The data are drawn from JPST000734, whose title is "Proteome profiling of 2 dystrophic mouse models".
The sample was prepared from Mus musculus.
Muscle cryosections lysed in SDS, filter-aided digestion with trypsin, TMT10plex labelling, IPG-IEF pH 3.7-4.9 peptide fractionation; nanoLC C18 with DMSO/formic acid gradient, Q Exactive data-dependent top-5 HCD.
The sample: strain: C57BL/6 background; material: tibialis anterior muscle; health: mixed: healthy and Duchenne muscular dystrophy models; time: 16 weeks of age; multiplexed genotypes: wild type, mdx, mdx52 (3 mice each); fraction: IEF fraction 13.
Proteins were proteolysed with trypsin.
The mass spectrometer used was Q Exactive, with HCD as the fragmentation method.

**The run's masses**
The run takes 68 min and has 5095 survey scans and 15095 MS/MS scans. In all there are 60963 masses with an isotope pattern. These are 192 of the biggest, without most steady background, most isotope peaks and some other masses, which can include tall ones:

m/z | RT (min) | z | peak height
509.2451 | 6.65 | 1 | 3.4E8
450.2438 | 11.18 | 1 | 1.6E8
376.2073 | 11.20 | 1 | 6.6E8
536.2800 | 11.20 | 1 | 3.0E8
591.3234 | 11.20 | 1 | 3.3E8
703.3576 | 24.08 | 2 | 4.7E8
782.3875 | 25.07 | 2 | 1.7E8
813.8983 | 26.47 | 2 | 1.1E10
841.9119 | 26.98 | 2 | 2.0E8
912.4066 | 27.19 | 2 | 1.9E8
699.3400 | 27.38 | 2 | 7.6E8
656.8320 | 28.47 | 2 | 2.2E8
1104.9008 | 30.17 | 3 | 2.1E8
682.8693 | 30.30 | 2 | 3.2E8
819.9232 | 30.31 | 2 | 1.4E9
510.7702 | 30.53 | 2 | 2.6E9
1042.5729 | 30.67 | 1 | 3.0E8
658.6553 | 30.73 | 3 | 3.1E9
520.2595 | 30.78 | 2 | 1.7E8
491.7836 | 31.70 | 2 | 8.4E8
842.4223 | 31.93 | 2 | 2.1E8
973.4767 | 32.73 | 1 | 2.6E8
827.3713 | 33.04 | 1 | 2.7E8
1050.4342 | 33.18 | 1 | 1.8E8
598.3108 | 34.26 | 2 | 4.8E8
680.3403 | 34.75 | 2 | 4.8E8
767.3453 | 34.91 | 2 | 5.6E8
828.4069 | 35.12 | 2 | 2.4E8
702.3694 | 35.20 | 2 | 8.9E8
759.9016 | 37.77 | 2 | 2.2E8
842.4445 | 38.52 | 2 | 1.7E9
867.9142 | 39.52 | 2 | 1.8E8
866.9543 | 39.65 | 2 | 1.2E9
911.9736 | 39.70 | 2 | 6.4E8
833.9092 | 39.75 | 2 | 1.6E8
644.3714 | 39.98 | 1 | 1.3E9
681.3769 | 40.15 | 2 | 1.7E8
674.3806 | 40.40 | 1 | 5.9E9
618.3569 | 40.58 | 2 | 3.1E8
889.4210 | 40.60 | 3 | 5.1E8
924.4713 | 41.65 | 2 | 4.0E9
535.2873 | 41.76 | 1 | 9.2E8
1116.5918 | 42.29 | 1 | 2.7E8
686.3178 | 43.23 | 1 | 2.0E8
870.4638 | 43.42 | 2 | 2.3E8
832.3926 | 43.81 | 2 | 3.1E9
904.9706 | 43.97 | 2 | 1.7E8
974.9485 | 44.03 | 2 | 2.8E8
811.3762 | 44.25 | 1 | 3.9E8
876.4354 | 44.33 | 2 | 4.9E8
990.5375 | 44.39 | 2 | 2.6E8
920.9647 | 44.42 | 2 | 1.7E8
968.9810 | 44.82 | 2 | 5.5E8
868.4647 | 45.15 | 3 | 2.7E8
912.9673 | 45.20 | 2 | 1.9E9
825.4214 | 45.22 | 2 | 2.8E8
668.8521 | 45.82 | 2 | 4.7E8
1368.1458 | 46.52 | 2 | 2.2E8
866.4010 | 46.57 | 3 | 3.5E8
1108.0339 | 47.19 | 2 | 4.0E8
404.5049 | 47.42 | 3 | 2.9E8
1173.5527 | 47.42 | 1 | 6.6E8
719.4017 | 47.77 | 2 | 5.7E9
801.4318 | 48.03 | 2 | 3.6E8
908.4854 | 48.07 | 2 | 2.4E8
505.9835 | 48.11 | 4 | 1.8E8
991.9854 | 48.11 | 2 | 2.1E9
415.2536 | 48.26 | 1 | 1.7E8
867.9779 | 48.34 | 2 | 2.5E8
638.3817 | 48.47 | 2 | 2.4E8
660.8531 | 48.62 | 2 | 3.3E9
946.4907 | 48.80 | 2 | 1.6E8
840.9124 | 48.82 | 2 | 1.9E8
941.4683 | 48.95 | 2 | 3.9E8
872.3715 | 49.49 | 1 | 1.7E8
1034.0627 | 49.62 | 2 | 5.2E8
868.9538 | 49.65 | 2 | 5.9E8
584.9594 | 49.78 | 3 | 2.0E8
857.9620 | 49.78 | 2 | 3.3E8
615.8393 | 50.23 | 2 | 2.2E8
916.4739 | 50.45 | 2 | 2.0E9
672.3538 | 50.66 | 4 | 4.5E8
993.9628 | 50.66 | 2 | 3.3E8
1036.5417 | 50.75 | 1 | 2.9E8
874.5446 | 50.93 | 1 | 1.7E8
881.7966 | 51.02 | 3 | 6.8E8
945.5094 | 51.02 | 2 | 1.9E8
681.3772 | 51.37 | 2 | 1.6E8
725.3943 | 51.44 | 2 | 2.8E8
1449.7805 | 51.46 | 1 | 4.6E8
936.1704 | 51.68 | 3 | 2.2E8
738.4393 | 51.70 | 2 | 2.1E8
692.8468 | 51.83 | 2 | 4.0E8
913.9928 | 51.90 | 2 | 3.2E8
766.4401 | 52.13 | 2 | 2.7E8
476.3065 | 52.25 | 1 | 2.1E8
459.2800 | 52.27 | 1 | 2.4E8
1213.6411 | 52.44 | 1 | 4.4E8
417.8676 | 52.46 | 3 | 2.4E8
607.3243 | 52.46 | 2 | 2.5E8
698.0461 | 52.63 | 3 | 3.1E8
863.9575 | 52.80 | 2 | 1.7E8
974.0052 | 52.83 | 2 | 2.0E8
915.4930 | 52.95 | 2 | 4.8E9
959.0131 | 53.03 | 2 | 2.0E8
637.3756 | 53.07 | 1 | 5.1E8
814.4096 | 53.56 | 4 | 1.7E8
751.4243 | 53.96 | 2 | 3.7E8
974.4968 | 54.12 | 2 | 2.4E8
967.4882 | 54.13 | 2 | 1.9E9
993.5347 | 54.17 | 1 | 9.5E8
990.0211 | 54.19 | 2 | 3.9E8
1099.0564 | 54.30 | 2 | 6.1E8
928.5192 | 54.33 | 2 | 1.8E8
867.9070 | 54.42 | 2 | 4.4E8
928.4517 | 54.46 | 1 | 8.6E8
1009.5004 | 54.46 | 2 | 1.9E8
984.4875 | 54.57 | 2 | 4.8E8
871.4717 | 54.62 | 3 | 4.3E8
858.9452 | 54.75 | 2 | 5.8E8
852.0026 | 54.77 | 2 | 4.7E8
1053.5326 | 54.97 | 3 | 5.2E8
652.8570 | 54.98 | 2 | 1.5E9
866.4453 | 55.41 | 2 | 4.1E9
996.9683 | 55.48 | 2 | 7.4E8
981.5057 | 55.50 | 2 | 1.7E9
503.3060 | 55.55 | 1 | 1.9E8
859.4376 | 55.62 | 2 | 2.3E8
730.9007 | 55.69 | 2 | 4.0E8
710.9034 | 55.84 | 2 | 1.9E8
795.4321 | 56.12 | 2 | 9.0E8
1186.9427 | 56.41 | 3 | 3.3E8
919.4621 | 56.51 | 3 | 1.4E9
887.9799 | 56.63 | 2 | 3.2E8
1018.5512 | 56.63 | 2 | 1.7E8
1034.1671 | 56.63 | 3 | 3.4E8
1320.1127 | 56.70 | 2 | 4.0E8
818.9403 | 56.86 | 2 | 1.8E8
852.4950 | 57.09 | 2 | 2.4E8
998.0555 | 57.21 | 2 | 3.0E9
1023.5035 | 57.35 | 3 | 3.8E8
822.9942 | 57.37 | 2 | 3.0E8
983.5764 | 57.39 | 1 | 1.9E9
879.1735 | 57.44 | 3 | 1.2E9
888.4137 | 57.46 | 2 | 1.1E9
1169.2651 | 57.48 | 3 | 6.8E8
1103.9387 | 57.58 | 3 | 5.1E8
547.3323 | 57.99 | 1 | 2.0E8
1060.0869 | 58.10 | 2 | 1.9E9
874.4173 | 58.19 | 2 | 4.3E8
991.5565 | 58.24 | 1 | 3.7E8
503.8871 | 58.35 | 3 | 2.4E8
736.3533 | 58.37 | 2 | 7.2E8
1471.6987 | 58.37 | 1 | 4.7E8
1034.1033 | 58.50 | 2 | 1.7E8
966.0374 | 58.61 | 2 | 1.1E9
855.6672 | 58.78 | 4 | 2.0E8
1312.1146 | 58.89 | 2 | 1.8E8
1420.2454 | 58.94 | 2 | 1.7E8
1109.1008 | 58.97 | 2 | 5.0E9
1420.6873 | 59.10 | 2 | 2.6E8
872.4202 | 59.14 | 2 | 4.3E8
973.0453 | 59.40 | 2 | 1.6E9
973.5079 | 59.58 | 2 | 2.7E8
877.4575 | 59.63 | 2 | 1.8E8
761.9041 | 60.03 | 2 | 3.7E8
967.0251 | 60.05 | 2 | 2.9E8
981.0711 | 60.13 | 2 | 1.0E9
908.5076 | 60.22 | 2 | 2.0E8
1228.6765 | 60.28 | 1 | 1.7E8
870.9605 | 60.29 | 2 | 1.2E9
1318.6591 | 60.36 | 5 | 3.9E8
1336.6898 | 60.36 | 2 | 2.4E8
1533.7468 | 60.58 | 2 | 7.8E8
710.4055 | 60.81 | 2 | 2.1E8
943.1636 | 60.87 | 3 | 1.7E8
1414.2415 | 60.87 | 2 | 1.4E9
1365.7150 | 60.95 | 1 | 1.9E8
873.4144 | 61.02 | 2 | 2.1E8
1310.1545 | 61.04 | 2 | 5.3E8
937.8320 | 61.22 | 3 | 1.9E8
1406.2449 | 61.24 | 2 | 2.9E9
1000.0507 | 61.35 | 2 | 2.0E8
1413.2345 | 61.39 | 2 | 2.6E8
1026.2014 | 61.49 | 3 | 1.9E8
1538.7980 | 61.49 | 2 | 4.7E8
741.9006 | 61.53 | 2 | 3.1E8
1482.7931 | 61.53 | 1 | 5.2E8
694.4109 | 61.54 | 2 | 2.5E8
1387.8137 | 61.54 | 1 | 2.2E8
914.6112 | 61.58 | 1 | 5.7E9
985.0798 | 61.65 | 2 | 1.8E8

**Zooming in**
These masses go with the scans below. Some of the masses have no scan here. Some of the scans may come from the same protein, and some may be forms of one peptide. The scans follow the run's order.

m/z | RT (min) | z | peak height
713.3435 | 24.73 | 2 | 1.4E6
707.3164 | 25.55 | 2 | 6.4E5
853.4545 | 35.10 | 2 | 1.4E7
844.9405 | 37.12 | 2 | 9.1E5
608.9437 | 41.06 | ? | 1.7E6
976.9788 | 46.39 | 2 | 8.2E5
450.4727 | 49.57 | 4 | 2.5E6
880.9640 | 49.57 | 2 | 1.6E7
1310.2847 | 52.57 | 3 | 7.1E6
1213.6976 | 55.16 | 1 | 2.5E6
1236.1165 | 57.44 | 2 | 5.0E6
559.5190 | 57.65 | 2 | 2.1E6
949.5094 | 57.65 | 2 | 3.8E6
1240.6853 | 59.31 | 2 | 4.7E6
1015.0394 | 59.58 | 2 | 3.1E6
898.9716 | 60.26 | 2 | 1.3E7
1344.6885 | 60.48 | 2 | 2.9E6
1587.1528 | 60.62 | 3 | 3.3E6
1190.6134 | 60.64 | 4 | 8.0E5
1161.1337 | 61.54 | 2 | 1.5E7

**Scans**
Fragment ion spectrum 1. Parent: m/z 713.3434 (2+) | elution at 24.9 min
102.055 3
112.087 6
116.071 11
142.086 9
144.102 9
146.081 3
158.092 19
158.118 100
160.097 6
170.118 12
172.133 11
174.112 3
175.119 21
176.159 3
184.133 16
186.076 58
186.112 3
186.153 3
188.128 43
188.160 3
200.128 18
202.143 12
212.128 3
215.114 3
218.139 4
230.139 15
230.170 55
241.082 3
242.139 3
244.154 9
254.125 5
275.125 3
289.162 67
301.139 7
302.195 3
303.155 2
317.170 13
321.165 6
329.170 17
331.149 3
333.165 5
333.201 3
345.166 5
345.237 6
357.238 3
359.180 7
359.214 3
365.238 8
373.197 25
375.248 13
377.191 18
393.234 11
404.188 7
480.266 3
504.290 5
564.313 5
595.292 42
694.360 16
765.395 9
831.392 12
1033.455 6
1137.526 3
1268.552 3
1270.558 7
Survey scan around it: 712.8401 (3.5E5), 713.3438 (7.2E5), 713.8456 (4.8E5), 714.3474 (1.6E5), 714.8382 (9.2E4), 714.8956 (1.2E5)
Match: [TMT6plex]-YSDVAQEDGGR, 0.99
Source protein: Myosin-binding protein C, fast-type (Mybpc2, Q5XKE0)
Interpreted peaks: 175.119 y1 | 289.162 y3 | 404.188 y4 | 331.149 y6²⁺ | 831.392 y8 | 1033.455 y10 | 393.234 b1 | 480.266 b2 | 595.292 b3 | 694.360 b4 | 765.395 b5 | 1137.526 b8 | 158.092 y1-NH3 | 215.114 y2-NH3 | 365.238 a1 | 102.055 Imm-E | 112.087 Imm-R-NH3 | 230.170 whole tag

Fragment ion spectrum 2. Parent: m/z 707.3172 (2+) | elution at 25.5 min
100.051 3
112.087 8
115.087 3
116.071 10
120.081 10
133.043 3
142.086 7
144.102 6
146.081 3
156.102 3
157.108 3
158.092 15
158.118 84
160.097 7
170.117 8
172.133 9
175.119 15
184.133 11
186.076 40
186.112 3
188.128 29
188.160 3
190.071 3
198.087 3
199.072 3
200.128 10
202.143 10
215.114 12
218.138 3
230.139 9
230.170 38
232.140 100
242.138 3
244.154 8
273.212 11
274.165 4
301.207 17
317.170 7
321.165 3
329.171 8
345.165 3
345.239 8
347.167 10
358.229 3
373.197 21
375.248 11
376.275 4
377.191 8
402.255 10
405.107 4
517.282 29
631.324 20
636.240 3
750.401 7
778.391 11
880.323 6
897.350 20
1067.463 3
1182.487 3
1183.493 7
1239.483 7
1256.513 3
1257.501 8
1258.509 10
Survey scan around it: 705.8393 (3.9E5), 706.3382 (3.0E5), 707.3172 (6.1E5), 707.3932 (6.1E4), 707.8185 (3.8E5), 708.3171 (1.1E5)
Match: [TMT6plex]-ATDNFC[Carbamidomethyl]EDGR, 0.99
Source protein: Pseudouridylate synthase TRUB2, mitochondrial (Trub2, Q91WG3)
Interpreted peaks: 175.119 y1 | 232.140 y2 | 347.167 y3 | 636.240 y5 | 897.350 y7 | 301.207 b1 | 402.255 b2 | 517.282 b3 | 631.324 b4 | 778.391 b5 | 1067.463 b7 | 1182.487 b8 | 157.108 y1-H2O | 158.092 y1-NH3 | 215.114 y2-NH3 | 880.323 y7-NH3 | 273.212 a1 | 750.401 a5 | 405.107 internal-C[Carbamidomethyl]ED | 112.087 Imm-R-NH3 | 120.081 Imm-F | 133.043 Imm-C(cam) | 230.170 whole tag

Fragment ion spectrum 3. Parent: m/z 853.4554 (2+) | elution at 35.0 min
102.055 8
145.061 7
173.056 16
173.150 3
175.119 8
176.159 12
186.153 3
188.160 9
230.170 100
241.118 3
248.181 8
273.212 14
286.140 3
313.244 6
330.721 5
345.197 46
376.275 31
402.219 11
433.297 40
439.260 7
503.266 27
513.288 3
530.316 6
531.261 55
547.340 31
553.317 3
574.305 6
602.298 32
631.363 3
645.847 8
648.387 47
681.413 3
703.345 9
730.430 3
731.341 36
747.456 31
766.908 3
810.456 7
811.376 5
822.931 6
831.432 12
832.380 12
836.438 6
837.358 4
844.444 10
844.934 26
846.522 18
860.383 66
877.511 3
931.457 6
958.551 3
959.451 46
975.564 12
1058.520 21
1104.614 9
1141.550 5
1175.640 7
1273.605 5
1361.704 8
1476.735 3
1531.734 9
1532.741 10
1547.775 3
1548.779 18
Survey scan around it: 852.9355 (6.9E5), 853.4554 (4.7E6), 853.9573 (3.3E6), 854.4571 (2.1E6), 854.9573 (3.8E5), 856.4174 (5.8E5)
Match: [TMT6plex]-DGEAEEVVTNGK[TMT6plex], 0.99
Source protein: Protein-arginine deiminase type-2 (Padi2, Q08642)
Interpreted peaks: 376.275 y1 | 433.297 y2 | 547.340 y3 | 648.387 y4 | 747.456 y5 | 846.522 y6 | 975.564 y7 | 1104.614 y8 | 1175.640 y9 | 1361.704 y11 | 345.197 b1 | 402.219 b2 | 531.261 b3 | 602.298 b4 | 731.341 b5 | 860.383 b6 | 959.451 b7 | 1058.520 b8 | 1273.605 b10 | 530.316 y3-NH3 | 631.363 y4-NH3 | 730.430 y5-NH3 | 1141.550 b9-H2O | 503.266 a3 | 574.305 a4 | 703.345 a5 | 931.457 a7 | 844.444 prec-H2O²⁺ | 844.934 prec-NH3²⁺ | 102.055 Imm-E | 230.170 whole tag

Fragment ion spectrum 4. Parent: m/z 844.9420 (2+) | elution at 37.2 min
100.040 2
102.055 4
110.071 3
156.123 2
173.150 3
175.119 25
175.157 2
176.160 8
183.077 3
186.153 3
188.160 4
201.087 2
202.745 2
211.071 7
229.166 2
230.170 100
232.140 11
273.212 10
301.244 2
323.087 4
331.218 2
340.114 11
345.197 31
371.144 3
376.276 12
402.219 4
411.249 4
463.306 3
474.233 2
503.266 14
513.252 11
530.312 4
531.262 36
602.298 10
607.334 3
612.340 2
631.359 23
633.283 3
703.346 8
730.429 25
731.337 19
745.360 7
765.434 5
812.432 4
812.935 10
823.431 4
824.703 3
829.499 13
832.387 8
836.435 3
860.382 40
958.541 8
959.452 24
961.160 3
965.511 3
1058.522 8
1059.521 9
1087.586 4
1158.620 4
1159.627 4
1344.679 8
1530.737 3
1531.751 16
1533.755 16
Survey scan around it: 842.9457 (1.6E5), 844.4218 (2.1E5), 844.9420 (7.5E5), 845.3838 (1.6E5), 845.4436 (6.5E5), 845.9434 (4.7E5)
Compared with scan 3, this peptide measures about 17.03 Da lighter. Shared peaks include scan 3's b2, b3, b4, b5, b6, b7, b8 and y1. Shifted by that mass: scan 3's y3 to 530.312, y4 to 631.359, y5 to 730.429, y6 to 829.499, y7 to 958.541.
Match: [TMT6plex]-DGEAEEVVTN[Ammonia-loss]GK[TMT6plex], 0.75
Source protein: Protein-arginine deiminase type-2 (Padi2, Q08642), if the peptide is right
Interpreted peaks: 376.276 y1 | 530.312 y3 | 631.359 y4 | 730.429 y5 | 829.499 y6 | 958.541 y7 | 1087.586 y8 | 1158.620 y9 | 1344.679 y11 | 345.197 b1 | 402.219 b2 | 531.262 b3 | 602.298 b4 | 731.337 b5 | 860.382 b6 | 959.452 b7 | 1058.522 b8 | 513.252 b3-H2O | 503.266 a3 | 703.346 a5 | 832.387 a6 | 836.435 prec-NH3²⁺ | 183.077 internal-EA-H2O | 201.087 internal-EA | 102.055 Imm-E | 230.170 whole tag | 1059.521 b8 M+1 | 1159.627 y9 M+1

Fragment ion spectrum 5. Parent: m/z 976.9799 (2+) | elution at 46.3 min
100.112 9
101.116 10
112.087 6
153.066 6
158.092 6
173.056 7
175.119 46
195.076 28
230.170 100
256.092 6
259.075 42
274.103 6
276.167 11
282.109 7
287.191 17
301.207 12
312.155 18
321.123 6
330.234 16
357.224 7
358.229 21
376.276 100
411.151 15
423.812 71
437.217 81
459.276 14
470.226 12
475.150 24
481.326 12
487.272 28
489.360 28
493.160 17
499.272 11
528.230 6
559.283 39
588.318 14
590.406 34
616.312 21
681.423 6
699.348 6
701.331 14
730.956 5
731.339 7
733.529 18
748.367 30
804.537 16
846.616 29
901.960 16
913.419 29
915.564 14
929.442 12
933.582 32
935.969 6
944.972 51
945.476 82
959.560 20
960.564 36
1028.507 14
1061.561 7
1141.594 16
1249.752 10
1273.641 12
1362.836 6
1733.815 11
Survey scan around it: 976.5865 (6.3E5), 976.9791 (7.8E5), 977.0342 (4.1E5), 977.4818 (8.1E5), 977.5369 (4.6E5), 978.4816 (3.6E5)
Match: [TMT6plex]-GAEEM[Oxidation]ETVIPVDVM[Dioxidation]R, 0.90
Source protein: Parkinson disease protein 7 homolog (Park7, Q99LX0)
Interpreted peaks: 175.119 y1 | 437.217 y3 | 748.367 y6 | 1061.561 y9 | 287.191 b1 | 358.229 b2 | 487.272 b3 | 616.312 b4 | 158.092 y1-NH3 | 321.123 y2-NH3 | 731.339 y6-NH3 | 1273.641 y11-CH4SO | 699.348 b5-CH4SO | 929.442 b7-CH4SO | 1028.507 b8-CH4SO | 1141.594 b9-CH4SO | 330.234 a2 | 459.276 a3 | 588.318 a4 | 312.155 internal-PVD | 112.087 Imm-R-NH3 | 230.170 whole tag

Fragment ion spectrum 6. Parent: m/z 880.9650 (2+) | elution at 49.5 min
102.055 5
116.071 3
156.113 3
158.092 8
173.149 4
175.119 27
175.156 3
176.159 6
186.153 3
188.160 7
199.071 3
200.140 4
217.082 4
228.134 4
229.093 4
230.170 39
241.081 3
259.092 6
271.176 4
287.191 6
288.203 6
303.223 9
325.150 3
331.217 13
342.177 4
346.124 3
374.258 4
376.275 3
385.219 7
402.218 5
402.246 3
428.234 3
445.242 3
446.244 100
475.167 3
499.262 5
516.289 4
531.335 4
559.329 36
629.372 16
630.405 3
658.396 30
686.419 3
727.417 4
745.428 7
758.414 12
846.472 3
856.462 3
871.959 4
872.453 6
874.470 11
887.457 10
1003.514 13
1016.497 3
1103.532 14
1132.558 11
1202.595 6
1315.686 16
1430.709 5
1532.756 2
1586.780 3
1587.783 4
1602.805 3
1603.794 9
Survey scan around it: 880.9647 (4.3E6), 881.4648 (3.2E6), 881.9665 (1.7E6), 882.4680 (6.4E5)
Match: [TMT6plex]-TDLVSEEELNNLR, 0.99
Source protein: Zinc-regulated GTPase metalloprotein activator 1 (Zng1, Q8VEH6)
Interpreted peaks: 175.119 y1 | 288.203 y2 | 402.246 y3 | 516.289 y4 | 629.372 y5 | 758.414 y6 | 887.457 y7 | 1016.497 y8 | 1103.532 y9 | 1202.595 y10 | 1315.686 y11 | 1430.709 y12 | 331.217 b1 | 446.244 b2 | 559.329 b3 | 658.396 b4 | 745.428 b5 | 874.470 b6 | 1003.514 b7 | 1132.558 b8 | 158.092 y1-NH3 | 271.176 y2-NH3 | 385.219 y3-NH3 | 499.262 y4-NH3 | 428.234 b2-H2O | 727.417 b5-H2O | 856.462 b6-H2O | 303.223 a1 | 531.335 a3 | 630.405 a4 | 846.472 a6 | 871.959 prec-H2O²⁺ | 872.453 prec-NH3²⁺ | 199.071 internal-SE-H2O | 200.140 internal-LN-CO | 217.082 internal-SE | 228.134 internal-LN | 229.093 internal-NN | 241.081 internal-EE-H2O | 259.092 internal-EE | 342.177 internal-LNN | 346.124 internal-SEE | 475.167 internal-SEEE | 102.055 Imm-E | 230.170 whole tag

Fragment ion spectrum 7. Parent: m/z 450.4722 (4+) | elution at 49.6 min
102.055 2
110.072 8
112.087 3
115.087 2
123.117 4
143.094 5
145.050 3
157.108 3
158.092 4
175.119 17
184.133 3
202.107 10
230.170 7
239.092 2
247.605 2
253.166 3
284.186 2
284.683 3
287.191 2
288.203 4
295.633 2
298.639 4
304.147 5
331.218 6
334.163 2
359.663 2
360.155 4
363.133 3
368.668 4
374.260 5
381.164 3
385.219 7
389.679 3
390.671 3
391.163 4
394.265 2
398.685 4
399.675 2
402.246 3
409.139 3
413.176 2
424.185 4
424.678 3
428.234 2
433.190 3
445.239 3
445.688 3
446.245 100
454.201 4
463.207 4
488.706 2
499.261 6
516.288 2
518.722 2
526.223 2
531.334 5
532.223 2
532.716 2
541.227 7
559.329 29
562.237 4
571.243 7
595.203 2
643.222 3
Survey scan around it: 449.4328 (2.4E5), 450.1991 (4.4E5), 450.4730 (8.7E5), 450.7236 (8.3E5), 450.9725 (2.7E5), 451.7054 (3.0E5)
Against scan 6, this peptide measures about 37.94 Da heavier. The peaks in common include scan 6's b1, b2, b3, y1, y2, y3 and y4.
Match: [TMT6plex]-TDLVSEEELNNLR and a calcium ion in place of two protons (+37.947 Da), position not fixed by the fragments, 0.90
Source protein: Zinc-regulated GTPase metalloprotein activator 1 (Zng1, Q8VEH6)
Interpreted peaks: 175.119 y1 | 288.203 y2 | 402.246 y3 | 516.288 y4 | 398.685 y6²⁺ | 463.207 y7²⁺ | 571.243 y9²⁺ | 331.218 b1 | 446.245 b2 | 559.329 b3 | 157.108 y1-H2O | 158.092 y1-NH3 | 385.219 y3-NH3 | 499.261 y4-NH3 | 389.679 y6-H2O²⁺ | 454.201 y7-H2O²⁺ | 518.722 y8-H2O²⁺ | 562.237 y9-H2O²⁺ | 428.234 b2-H2O | 531.334 a3 | 102.055 Imm-E | 112.087 Imm-R-NH3 | 230.170 whole tag

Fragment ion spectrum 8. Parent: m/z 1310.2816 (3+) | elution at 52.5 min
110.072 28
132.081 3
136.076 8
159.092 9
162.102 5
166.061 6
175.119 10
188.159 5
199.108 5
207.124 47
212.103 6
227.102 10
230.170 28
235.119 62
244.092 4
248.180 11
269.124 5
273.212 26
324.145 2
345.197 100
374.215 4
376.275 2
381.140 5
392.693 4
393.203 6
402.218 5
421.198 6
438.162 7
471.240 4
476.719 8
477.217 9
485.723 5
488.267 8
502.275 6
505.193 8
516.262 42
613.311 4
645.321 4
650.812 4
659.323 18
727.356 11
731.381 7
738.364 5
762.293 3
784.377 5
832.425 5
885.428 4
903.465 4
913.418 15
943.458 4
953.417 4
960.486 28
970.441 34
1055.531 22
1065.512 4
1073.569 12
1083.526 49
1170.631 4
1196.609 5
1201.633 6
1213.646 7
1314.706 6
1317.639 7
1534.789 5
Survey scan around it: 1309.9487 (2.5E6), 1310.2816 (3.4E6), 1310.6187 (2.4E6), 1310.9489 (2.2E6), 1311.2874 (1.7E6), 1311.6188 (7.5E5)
Match: [TMT6plex]-N[Deamidated]GNPNGEGLPHWPEYDEQEGYLQIGATTQQAQR at M+1, 0.90
Source protein: Carboxylesterase 1C (Ces1c, P23953)
Interpreted peaks: 175.119 y1 | 374.215 y3 | 502.275 y4 | 731.381 y6 | 832.425 y7 | 903.465 y8 | 960.486 y9 | 1073.569 y10 | 1201.633 y11 | 1314.706 y12 | 1534.789 y14 | 345.197 b1 | 402.218 b2 | 516.262 b3 | 613.311 b4 | 727.356 b5 | 784.377 b6 | 913.418 b7 | 970.441 b8 | 1083.526 b9 | 1317.639 b11 | 659.323 b11²⁺ | 943.458 y9-NH3 | 953.417 b8-NH3 | 1065.512 b9-H2O | 650.812 b11-NH3²⁺ | 488.267 a3 | 885.428 a7 | 1055.531 a9 | 199.108 internal-PE-CO | 207.124 internal-PH-CO | 212.103 internal-NP | 227.102 internal-PE | 235.119 internal-PH | 244.092 internal-GEG | 269.124 internal-GNP | 324.145 internal-HW | 421.198 internal-PHW | 505.193 internal-PEYD | 762.293 internal-PEYDEQ | 110.072 Imm-H | 136.076 Imm-Y | 159.092 Imm-W | 230.170 whole tag

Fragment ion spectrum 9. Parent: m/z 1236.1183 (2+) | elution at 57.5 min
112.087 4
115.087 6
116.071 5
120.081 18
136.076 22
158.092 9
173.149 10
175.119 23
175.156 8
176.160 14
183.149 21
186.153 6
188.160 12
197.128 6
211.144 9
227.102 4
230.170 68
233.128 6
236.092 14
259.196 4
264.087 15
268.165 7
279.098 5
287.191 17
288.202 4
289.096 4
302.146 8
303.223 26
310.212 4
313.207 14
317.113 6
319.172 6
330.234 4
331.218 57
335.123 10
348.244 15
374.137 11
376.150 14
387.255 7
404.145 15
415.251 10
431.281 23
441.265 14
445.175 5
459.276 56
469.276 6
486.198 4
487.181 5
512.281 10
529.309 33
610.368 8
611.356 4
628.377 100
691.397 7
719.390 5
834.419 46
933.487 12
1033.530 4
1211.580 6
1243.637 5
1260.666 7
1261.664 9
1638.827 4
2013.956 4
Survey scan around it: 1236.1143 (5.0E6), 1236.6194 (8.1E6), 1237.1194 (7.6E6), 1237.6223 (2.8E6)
Match: [TMT6plex]-TQPYDVYDQVE[Methyl]FDVPIGSR, 0.70; or [TMT6plex]-TQPYDVYDQVEFD[Methyl]VPIGSR, 0.15
These differ only in where the modification sits.
Source protein: NADH dehydrogenase [ubiquinone] iron-sulfur protein 2, mitochondrial (Ndufs2, Q91WD5)
Interpreted peaks, taking the likeliest candidate: 175.119 y1 | 319.172 y3 | 529.309 y5 | 628.377 y6 | 1033.530 y9 | 1260.666 y11 | 331.218 b1 | 459.276 b2 | 719.390 b4 | 834.419 b5 | 933.487 b6 | 1211.580 b8 | 158.092 y1-NH3 | 302.146 y3-NH3 | 512.281 y5-NH3 | 610.368 y6-H2O | 611.356 y6-NH3 | 1243.637 y11-NH3 | 441.265 b2-H2O | 303.223 a1 | 431.281 a2 | 691.397 a4 | 183.149 internal-PI-CO | 197.128 internal-VP | 211.144 internal-PI | 268.165 internal-PIG | 279.098 internal-YD | 310.212 internal-VPI | 376.150 internal-PYD | 112.087 Imm-R-NH3 | 120.081 Imm-F | 136.076 Imm-Y | 230.170 whole tag | 1261.664 y11 M+1

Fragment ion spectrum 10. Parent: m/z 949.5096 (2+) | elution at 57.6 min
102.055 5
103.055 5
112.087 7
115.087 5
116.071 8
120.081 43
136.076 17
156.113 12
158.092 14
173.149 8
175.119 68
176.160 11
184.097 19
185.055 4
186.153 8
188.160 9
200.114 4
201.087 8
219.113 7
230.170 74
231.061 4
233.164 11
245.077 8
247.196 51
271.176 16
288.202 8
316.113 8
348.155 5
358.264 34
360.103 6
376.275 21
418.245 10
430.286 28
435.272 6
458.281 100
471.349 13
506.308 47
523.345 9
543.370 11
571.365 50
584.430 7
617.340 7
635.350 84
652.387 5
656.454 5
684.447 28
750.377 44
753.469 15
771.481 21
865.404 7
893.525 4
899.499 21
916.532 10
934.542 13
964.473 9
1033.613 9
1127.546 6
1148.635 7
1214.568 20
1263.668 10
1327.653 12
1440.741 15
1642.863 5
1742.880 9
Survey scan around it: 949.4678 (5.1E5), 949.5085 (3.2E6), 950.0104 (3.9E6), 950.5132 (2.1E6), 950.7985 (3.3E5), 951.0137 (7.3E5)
Match: [TMT6plex]-K[Succinyl]LLSYVDDEAFIR, 0.90
Source protein: Glycogen phosphorylase, muscle form (Pygm, Q9WUB3)
Interpreted peaks: 175.119 y1 | 288.202 y2 | 435.272 y3 | 506.308 y4 | 635.350 y5 | 750.377 y6 | 865.404 y7 | 964.473 y8 | 1127.546 y9 | 1214.568 y10 | 1327.653 y11 | 1440.741 y12 | 458.281 b1 | 571.365 b2 | 684.447 b3 | 771.481 b4 | 934.542 b5 | 1033.613 b6 | 1148.635 b7 | 1263.668 b8 | 158.092 y1-NH3 | 271.176 y2-NH3 | 418.245 y3-NH3 | 617.340 y5-H2O | 753.469 b4-H2O | 916.532 b5-H2O | 430.286 a1 | 543.370 a2 | 656.454 a3 | 201.087 internal-EA | 219.113 internal-AF | 231.061 internal-DD | 245.077 internal-DE | 316.113 internal-DEA | 348.155 internal-EAF | 360.103 internal-DDE | 102.055 Imm-E | 112.087 Imm-R-NH3 | 120.081 Imm-F | 136.076 Imm-Y | 230.170 whole tag

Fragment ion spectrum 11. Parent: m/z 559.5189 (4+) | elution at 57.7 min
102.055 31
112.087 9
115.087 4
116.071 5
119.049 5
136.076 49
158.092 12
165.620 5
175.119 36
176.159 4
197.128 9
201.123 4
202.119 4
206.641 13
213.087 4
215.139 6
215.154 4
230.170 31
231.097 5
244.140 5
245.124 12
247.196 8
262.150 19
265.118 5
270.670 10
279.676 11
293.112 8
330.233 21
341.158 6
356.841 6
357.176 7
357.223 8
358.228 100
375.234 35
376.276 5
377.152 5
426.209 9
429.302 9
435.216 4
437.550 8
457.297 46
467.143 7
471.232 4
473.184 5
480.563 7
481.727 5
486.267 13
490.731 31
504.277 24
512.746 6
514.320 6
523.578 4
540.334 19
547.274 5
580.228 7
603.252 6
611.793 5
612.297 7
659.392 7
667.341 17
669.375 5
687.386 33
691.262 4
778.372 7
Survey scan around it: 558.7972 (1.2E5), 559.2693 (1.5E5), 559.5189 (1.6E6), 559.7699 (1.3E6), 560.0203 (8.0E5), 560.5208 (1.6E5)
Match: [TMT6plex]-QVTEITEIEEEYEISR + a calcium ion in place of two protons (+37.947 Da) (site open), 0.90
Source protein: Titin (Ttn, A2ASS6)
Interpreted peaks: 175.119 y1 | 262.150 y2 | 375.234 y3 | 504.277 y4 | 667.341 y5 | 603.252 y9²⁺ | 358.228 b1 | 457.297 b2 | 687.386 b4 | 158.092 y1-NH3 | 244.140 y2-H2O | 245.124 y2-NH3 | 357.223 y3-H2O | 486.267 y4-H2O | 778.372 y6-H2O | 473.184 y7-H2O²⁺ | 540.334 b3-H2O | 669.375 b4-H2O | 330.233 a1 | 429.302 a2 | 659.392 a4 | 197.128 internal-IT-H2O | 201.123 internal-VT | 213.087 internal-TE-H2O | 215.139 internal-IT | 231.097 internal-TE | 265.118 internal-EY-CO | 293.112 internal-EY | 102.055 Imm-E | 112.087 Imm-R-NH3 | 136.076 Imm-Y | 230.170 whole tag

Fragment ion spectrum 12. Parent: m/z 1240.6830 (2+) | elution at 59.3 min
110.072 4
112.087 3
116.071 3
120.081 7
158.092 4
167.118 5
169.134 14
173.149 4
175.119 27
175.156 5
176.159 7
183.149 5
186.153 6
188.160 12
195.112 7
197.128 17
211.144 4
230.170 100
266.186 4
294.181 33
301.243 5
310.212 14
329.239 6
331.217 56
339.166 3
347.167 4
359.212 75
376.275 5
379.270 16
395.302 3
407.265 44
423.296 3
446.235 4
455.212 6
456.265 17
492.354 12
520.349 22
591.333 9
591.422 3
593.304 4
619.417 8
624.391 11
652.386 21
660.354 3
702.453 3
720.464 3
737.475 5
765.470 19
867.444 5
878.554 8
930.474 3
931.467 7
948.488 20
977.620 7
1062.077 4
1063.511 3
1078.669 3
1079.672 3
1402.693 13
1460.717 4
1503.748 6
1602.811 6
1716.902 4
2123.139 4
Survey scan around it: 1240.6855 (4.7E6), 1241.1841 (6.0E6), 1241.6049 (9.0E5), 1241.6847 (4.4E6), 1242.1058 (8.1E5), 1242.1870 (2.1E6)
Match: [TMT6plex]-EPPVLIVTPLEDQQVFVGDR, 0.99
Source protein: Myosin-binding protein C, fast-type (Mybpc2, Q5XKE0)
Interpreted peaks: 175.119 y1 | 347.167 y3 | 446.235 y4 | 593.304 y5 | 948.488 y8 | 1063.511 y9 | 1402.693 y12 | 1503.748 y13 | 1602.811 y14 | 359.212 b1 | 456.265 b2 | 652.386 b4 | 765.470 b5 | 878.554 b6 | 977.620 b7 | 1078.669 b8 | 158.092 y1-NH3 | 930.474 y8-H2O | 931.467 y8-NH3 | 331.217 a1 | 624.391 a4 | 737.475 a5 | 167.118 internal-PP-CO | 169.134 internal-PV-CO | 183.149 internal-PL-CO | 195.112 internal-PP | 197.128 internal-PV | 211.144 internal-PL | 294.181 internal-PPV | 310.212 internal-PVL | 407.265 internal-PPVL | 423.296 internal-PVLI | 455.212 internal-PLED | 520.349 internal-PPVLI | 619.417 internal-PPVLIV | 112.087 Imm-R-NH3 | 120.081 Imm-F | 230.170 whole tag | 1079.672 b8 M+1

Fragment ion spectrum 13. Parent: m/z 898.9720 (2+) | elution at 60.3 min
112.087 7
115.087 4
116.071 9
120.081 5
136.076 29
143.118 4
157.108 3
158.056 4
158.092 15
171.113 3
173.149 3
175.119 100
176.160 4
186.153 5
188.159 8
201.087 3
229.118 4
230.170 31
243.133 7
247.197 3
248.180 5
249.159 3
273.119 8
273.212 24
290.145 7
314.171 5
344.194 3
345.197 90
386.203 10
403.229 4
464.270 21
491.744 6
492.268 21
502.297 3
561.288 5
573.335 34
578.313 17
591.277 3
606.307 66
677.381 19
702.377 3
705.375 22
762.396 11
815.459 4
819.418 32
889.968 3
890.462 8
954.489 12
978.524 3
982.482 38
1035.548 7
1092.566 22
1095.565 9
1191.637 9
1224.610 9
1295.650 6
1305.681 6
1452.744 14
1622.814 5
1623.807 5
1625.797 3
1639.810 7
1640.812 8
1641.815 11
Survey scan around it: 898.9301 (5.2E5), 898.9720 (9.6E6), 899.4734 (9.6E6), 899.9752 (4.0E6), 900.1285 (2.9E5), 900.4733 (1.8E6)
Match: [TMT6plex]-DFNVGGYIQ[Deamidated]AVLDR, 0.99
Source protein: Glycogen phosphorylase, muscle form (Pygm, Q9WUB3)
Interpreted peaks: 175.119 y1 | 290.145 y2 | 403.229 y3 | 502.297 y4 | 573.335 y5 | 702.377 y6 | 815.459 y7 | 978.524 y8 | 1035.548 y9 | 1092.566 y10 | 1191.637 y11 | 1305.681 y12 | 1452.744 y13 | 345.197 b1 | 492.268 b2 | 606.307 b3 | 705.375 b4 | 762.396 b5 | 819.418 b6 | 982.482 b7 | 1095.565 b8 | 1224.610 b9 | 1295.650 b10 | 1622.814 b13 | 157.108 y1-H2O | 158.092 y1-NH3 | 273.119 y2-NH3 | 386.203 y3-NH3 | 464.270 a2 | 578.313 a3 | 677.381 a4 | 954.489 a7 | 889.968 prec-H2O²⁺ | 890.462 prec-NH3²⁺ | 143.118 internal-AV-CO | 171.113 internal-AV | 201.087 internal-Q[Deamidated]A | 229.118 internal-LD | 243.133 internal-IQ[Deamidated] | 314.171 internal-IQ[Deamidated]A | 112.087 Imm-R-NH3 | 120.081 Imm-F | 136.076 Imm-Y | 230.170 whole tag | 1623.807 b13 M+1

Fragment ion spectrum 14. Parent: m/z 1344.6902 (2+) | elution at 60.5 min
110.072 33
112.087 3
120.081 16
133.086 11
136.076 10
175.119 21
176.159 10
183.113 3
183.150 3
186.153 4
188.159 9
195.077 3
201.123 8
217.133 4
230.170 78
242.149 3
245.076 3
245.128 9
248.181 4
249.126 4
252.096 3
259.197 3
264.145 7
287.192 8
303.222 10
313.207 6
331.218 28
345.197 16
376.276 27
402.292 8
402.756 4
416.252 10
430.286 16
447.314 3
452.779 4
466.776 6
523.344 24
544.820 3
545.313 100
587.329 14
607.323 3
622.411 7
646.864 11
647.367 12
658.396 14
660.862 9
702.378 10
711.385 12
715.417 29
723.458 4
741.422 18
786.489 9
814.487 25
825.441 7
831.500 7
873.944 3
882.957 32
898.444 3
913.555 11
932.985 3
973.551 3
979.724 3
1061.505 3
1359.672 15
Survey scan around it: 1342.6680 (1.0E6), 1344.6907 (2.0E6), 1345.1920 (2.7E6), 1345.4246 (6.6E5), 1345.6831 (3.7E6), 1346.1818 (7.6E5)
Match: [TMT6plex]-TVDIGVVTAEDALNYGFSGVM[Dioxidation]LR, 0.85
Source protein: NADH dehydrogenase [ubiquinone] iron-sulfur protein 2, mitochondrial (Ndufs2, Q91WD5)
Interpreted peaks: 175.119 y1 | 607.323 y5 | 898.444 y8 | 1061.505 y9 | 1359.672 y12 | 331.218 b1 | 430.286 b2 | 545.313 b3 | 658.396 b4 | 715.417 b5 | 814.487 b6 | 913.555 b7 | 303.222 a1 | 402.292 a2 | 786.489 a6 | 112.087 Imm-R-NH3 | 120.081 Imm-F | 136.076 Imm-Y | 230.170 whole tag

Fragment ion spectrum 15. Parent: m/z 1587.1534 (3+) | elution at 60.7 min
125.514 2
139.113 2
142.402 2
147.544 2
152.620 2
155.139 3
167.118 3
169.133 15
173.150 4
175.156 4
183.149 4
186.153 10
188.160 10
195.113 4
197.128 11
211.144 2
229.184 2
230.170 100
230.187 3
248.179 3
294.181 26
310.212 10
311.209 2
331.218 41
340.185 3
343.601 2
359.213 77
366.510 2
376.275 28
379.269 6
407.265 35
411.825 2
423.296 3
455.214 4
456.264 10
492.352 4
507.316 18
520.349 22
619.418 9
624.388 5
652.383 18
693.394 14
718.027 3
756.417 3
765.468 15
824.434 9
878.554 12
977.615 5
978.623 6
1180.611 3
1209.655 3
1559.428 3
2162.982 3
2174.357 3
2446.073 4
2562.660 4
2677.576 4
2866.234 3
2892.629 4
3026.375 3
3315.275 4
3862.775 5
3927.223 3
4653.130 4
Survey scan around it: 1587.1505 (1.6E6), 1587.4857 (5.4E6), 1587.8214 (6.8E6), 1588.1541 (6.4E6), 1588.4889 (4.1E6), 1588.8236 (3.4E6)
Against scan 12, the neutral mass is about 2279.09 Da heavier. Recurring here: scan 12's b1, b2, b4, b5, b6 and b7.
Match: [TMT6plex]-EPPVLIVTPLEDQQVFVGDRVEMSVEVSEEGAQVMWMK[TMT6plex], 0.90
Source protein: Myosin-binding protein C, fast-type (Mybpc2, Q5XKE0)
Interpreted peaks: 376.275 y1 | 507.316 y2 | 693.394 y3 | 824.434 y4 | 359.213 b1 | 456.264 b2 | 652.383 b4 | 765.468 b5 | 878.554 b6 | 977.615 b7 | 331.218 a1 | 624.388 a4 | 294.181 internal-PPV | 310.212 internal-PVL | 340.185 internal-PLE | 407.265 internal-PPVL | 423.296 internal-PVLI | 455.214 internal-PLED | 520.349 internal-PPVLI | 619.418 internal-PPVLIV | 230.170 whole tag | 978.623 b7 M+1

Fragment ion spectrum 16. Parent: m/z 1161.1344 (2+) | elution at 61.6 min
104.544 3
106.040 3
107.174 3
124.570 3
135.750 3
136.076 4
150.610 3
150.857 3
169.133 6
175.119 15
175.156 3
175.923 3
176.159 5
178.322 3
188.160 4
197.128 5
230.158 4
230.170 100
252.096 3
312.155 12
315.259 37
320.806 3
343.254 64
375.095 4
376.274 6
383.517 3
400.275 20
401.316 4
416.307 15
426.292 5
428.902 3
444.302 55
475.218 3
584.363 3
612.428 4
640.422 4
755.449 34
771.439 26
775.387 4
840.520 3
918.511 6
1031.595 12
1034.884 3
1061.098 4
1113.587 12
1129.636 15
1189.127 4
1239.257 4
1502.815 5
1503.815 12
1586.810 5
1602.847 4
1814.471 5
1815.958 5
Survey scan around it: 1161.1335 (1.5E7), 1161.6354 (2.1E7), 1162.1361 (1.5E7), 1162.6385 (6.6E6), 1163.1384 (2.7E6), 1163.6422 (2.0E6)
Match: [TMT6plex]-LTPVDYLLGVADLTGELM[Oxidation]R, 0.90
Source protein: Translin-associated protein X (Tsnax, Q9QZE7)
Interpreted peaks: 175.119 y1 | 343.254 b1 | 444.302 b2 | 640.422 b4 | 755.449 b5 | 918.511 b6 | 1031.595 b7 | 771.439 y7-CH4SO | 1113.587 y11-CH4SO | 1502.815 y14-CH4SO | 426.292 b2-H2O | 315.259 a1 | 416.307 a2 | 612.428 a4 | 169.133 internal-PV-CO | 197.128 internal-PV | 312.155 internal-PVD | 475.218 internal-PVDY | 136.076 Imm-Y | 230.170 whole tag

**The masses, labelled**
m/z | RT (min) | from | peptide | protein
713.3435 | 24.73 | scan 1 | [TMT6plex]-YSDVAQEDGGR | Mybpc2
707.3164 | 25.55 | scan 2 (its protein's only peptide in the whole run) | [TMT6plex]-ATDNFC[Carbamidomethyl]EDGR | Trub2 (rests on one peptide)
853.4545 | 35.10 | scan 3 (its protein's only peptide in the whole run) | [TMT6plex]-DGEAEEVVTNGK[TMT6plex] | Padi2 (rests on one peptide)
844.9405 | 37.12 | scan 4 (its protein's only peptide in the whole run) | [TMT6plex]-DGEAEEVVTN[Ammonia-loss]GK[TMT6plex] (uncertain) | Padi2, if the peptide is right (rests on one peptide)
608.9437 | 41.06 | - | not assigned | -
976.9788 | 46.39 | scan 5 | [TMT6plex]-GAEEM[Oxidation]ETVIPVDVM[Dioxidation]R | Park7
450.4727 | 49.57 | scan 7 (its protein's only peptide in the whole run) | [TMT6plex]-TDLVSEEELNNLR + a calcium ion in place of two protons (+37.947 Da) (site open) | Zng1 (rests on one peptide)
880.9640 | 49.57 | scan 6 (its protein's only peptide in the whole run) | [TMT6plex]-TDLVSEEELNNLR | Zng1 (rests on one peptide)
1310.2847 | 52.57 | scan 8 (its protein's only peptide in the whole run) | [TMT6plex]-N[Deamidated]GNPNGEGLPHWPEYDEQEGYLQIGATTQQAQR at M+1 | Ces1c (rests on one peptide)
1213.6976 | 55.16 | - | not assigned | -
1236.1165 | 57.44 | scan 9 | [TMT6plex]-TQPYDVYDQVE[Methyl]FDVPIGSR (site uncertain) | Ndufs2
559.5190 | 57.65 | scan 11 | [TMT6plex]-QVTEITEIEEEYEISR with a calcium ion in place of two protons (+37.947 Da); the site is not settled | Ttn
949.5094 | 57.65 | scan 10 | [TMT6plex]-K[Succinyl]LLSYVDDEAFIR | Pygm
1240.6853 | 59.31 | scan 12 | [TMT6plex]-EPPVLIVTPLEDQQVFVGDR | Mybpc2
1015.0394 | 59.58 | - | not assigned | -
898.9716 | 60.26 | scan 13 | [TMT6plex]-DFNVGGYIQ[Deamidated]AVLDR | Pygm
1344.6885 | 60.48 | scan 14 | [TMT6plex]-TVDIGVVTAEDALNYGFSGVM[Dioxidation]LR | Ndufs2
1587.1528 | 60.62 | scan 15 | [TMT6plex]-EPPVLIVTPLEDQQVFVGDRVEMSVEVSEEGAQVMWMK[TMT6plex] | Mybpc2
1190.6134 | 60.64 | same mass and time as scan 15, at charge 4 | [TMT6plex]-EPPVLIVTPLEDQQVFVGDRVEMSVEVSEEGAQVMWMK[TMT6plex] | Mybpc2
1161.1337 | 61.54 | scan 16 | [TMT6plex]-LTPVDYLLGVADLTGELM[Oxidation]R | Tsnax

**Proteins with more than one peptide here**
- Scans 1, 12 and 15: 3 peptides of Myosin-binding protein C, fast-type (Mybpc2, Q5XKE0). These scans cover residues 338-375 and 403-413 of its 1136 residues.
- Scans 9 and 14: 2 peptides of NADH dehydrogenase [ubiquinone] iron-sulfur protein 2, mitochondrial (Ndufs2, Q91WD5). These scans cover residues 272-294 and 305-323 of its 463 residues.
- Scans 10 and 13: 2 peptides of Glycogen phosphorylase, muscle form (Pygm, Q9WUB3). These scans cover residues 257-270 and 521-533 of its 842 residues.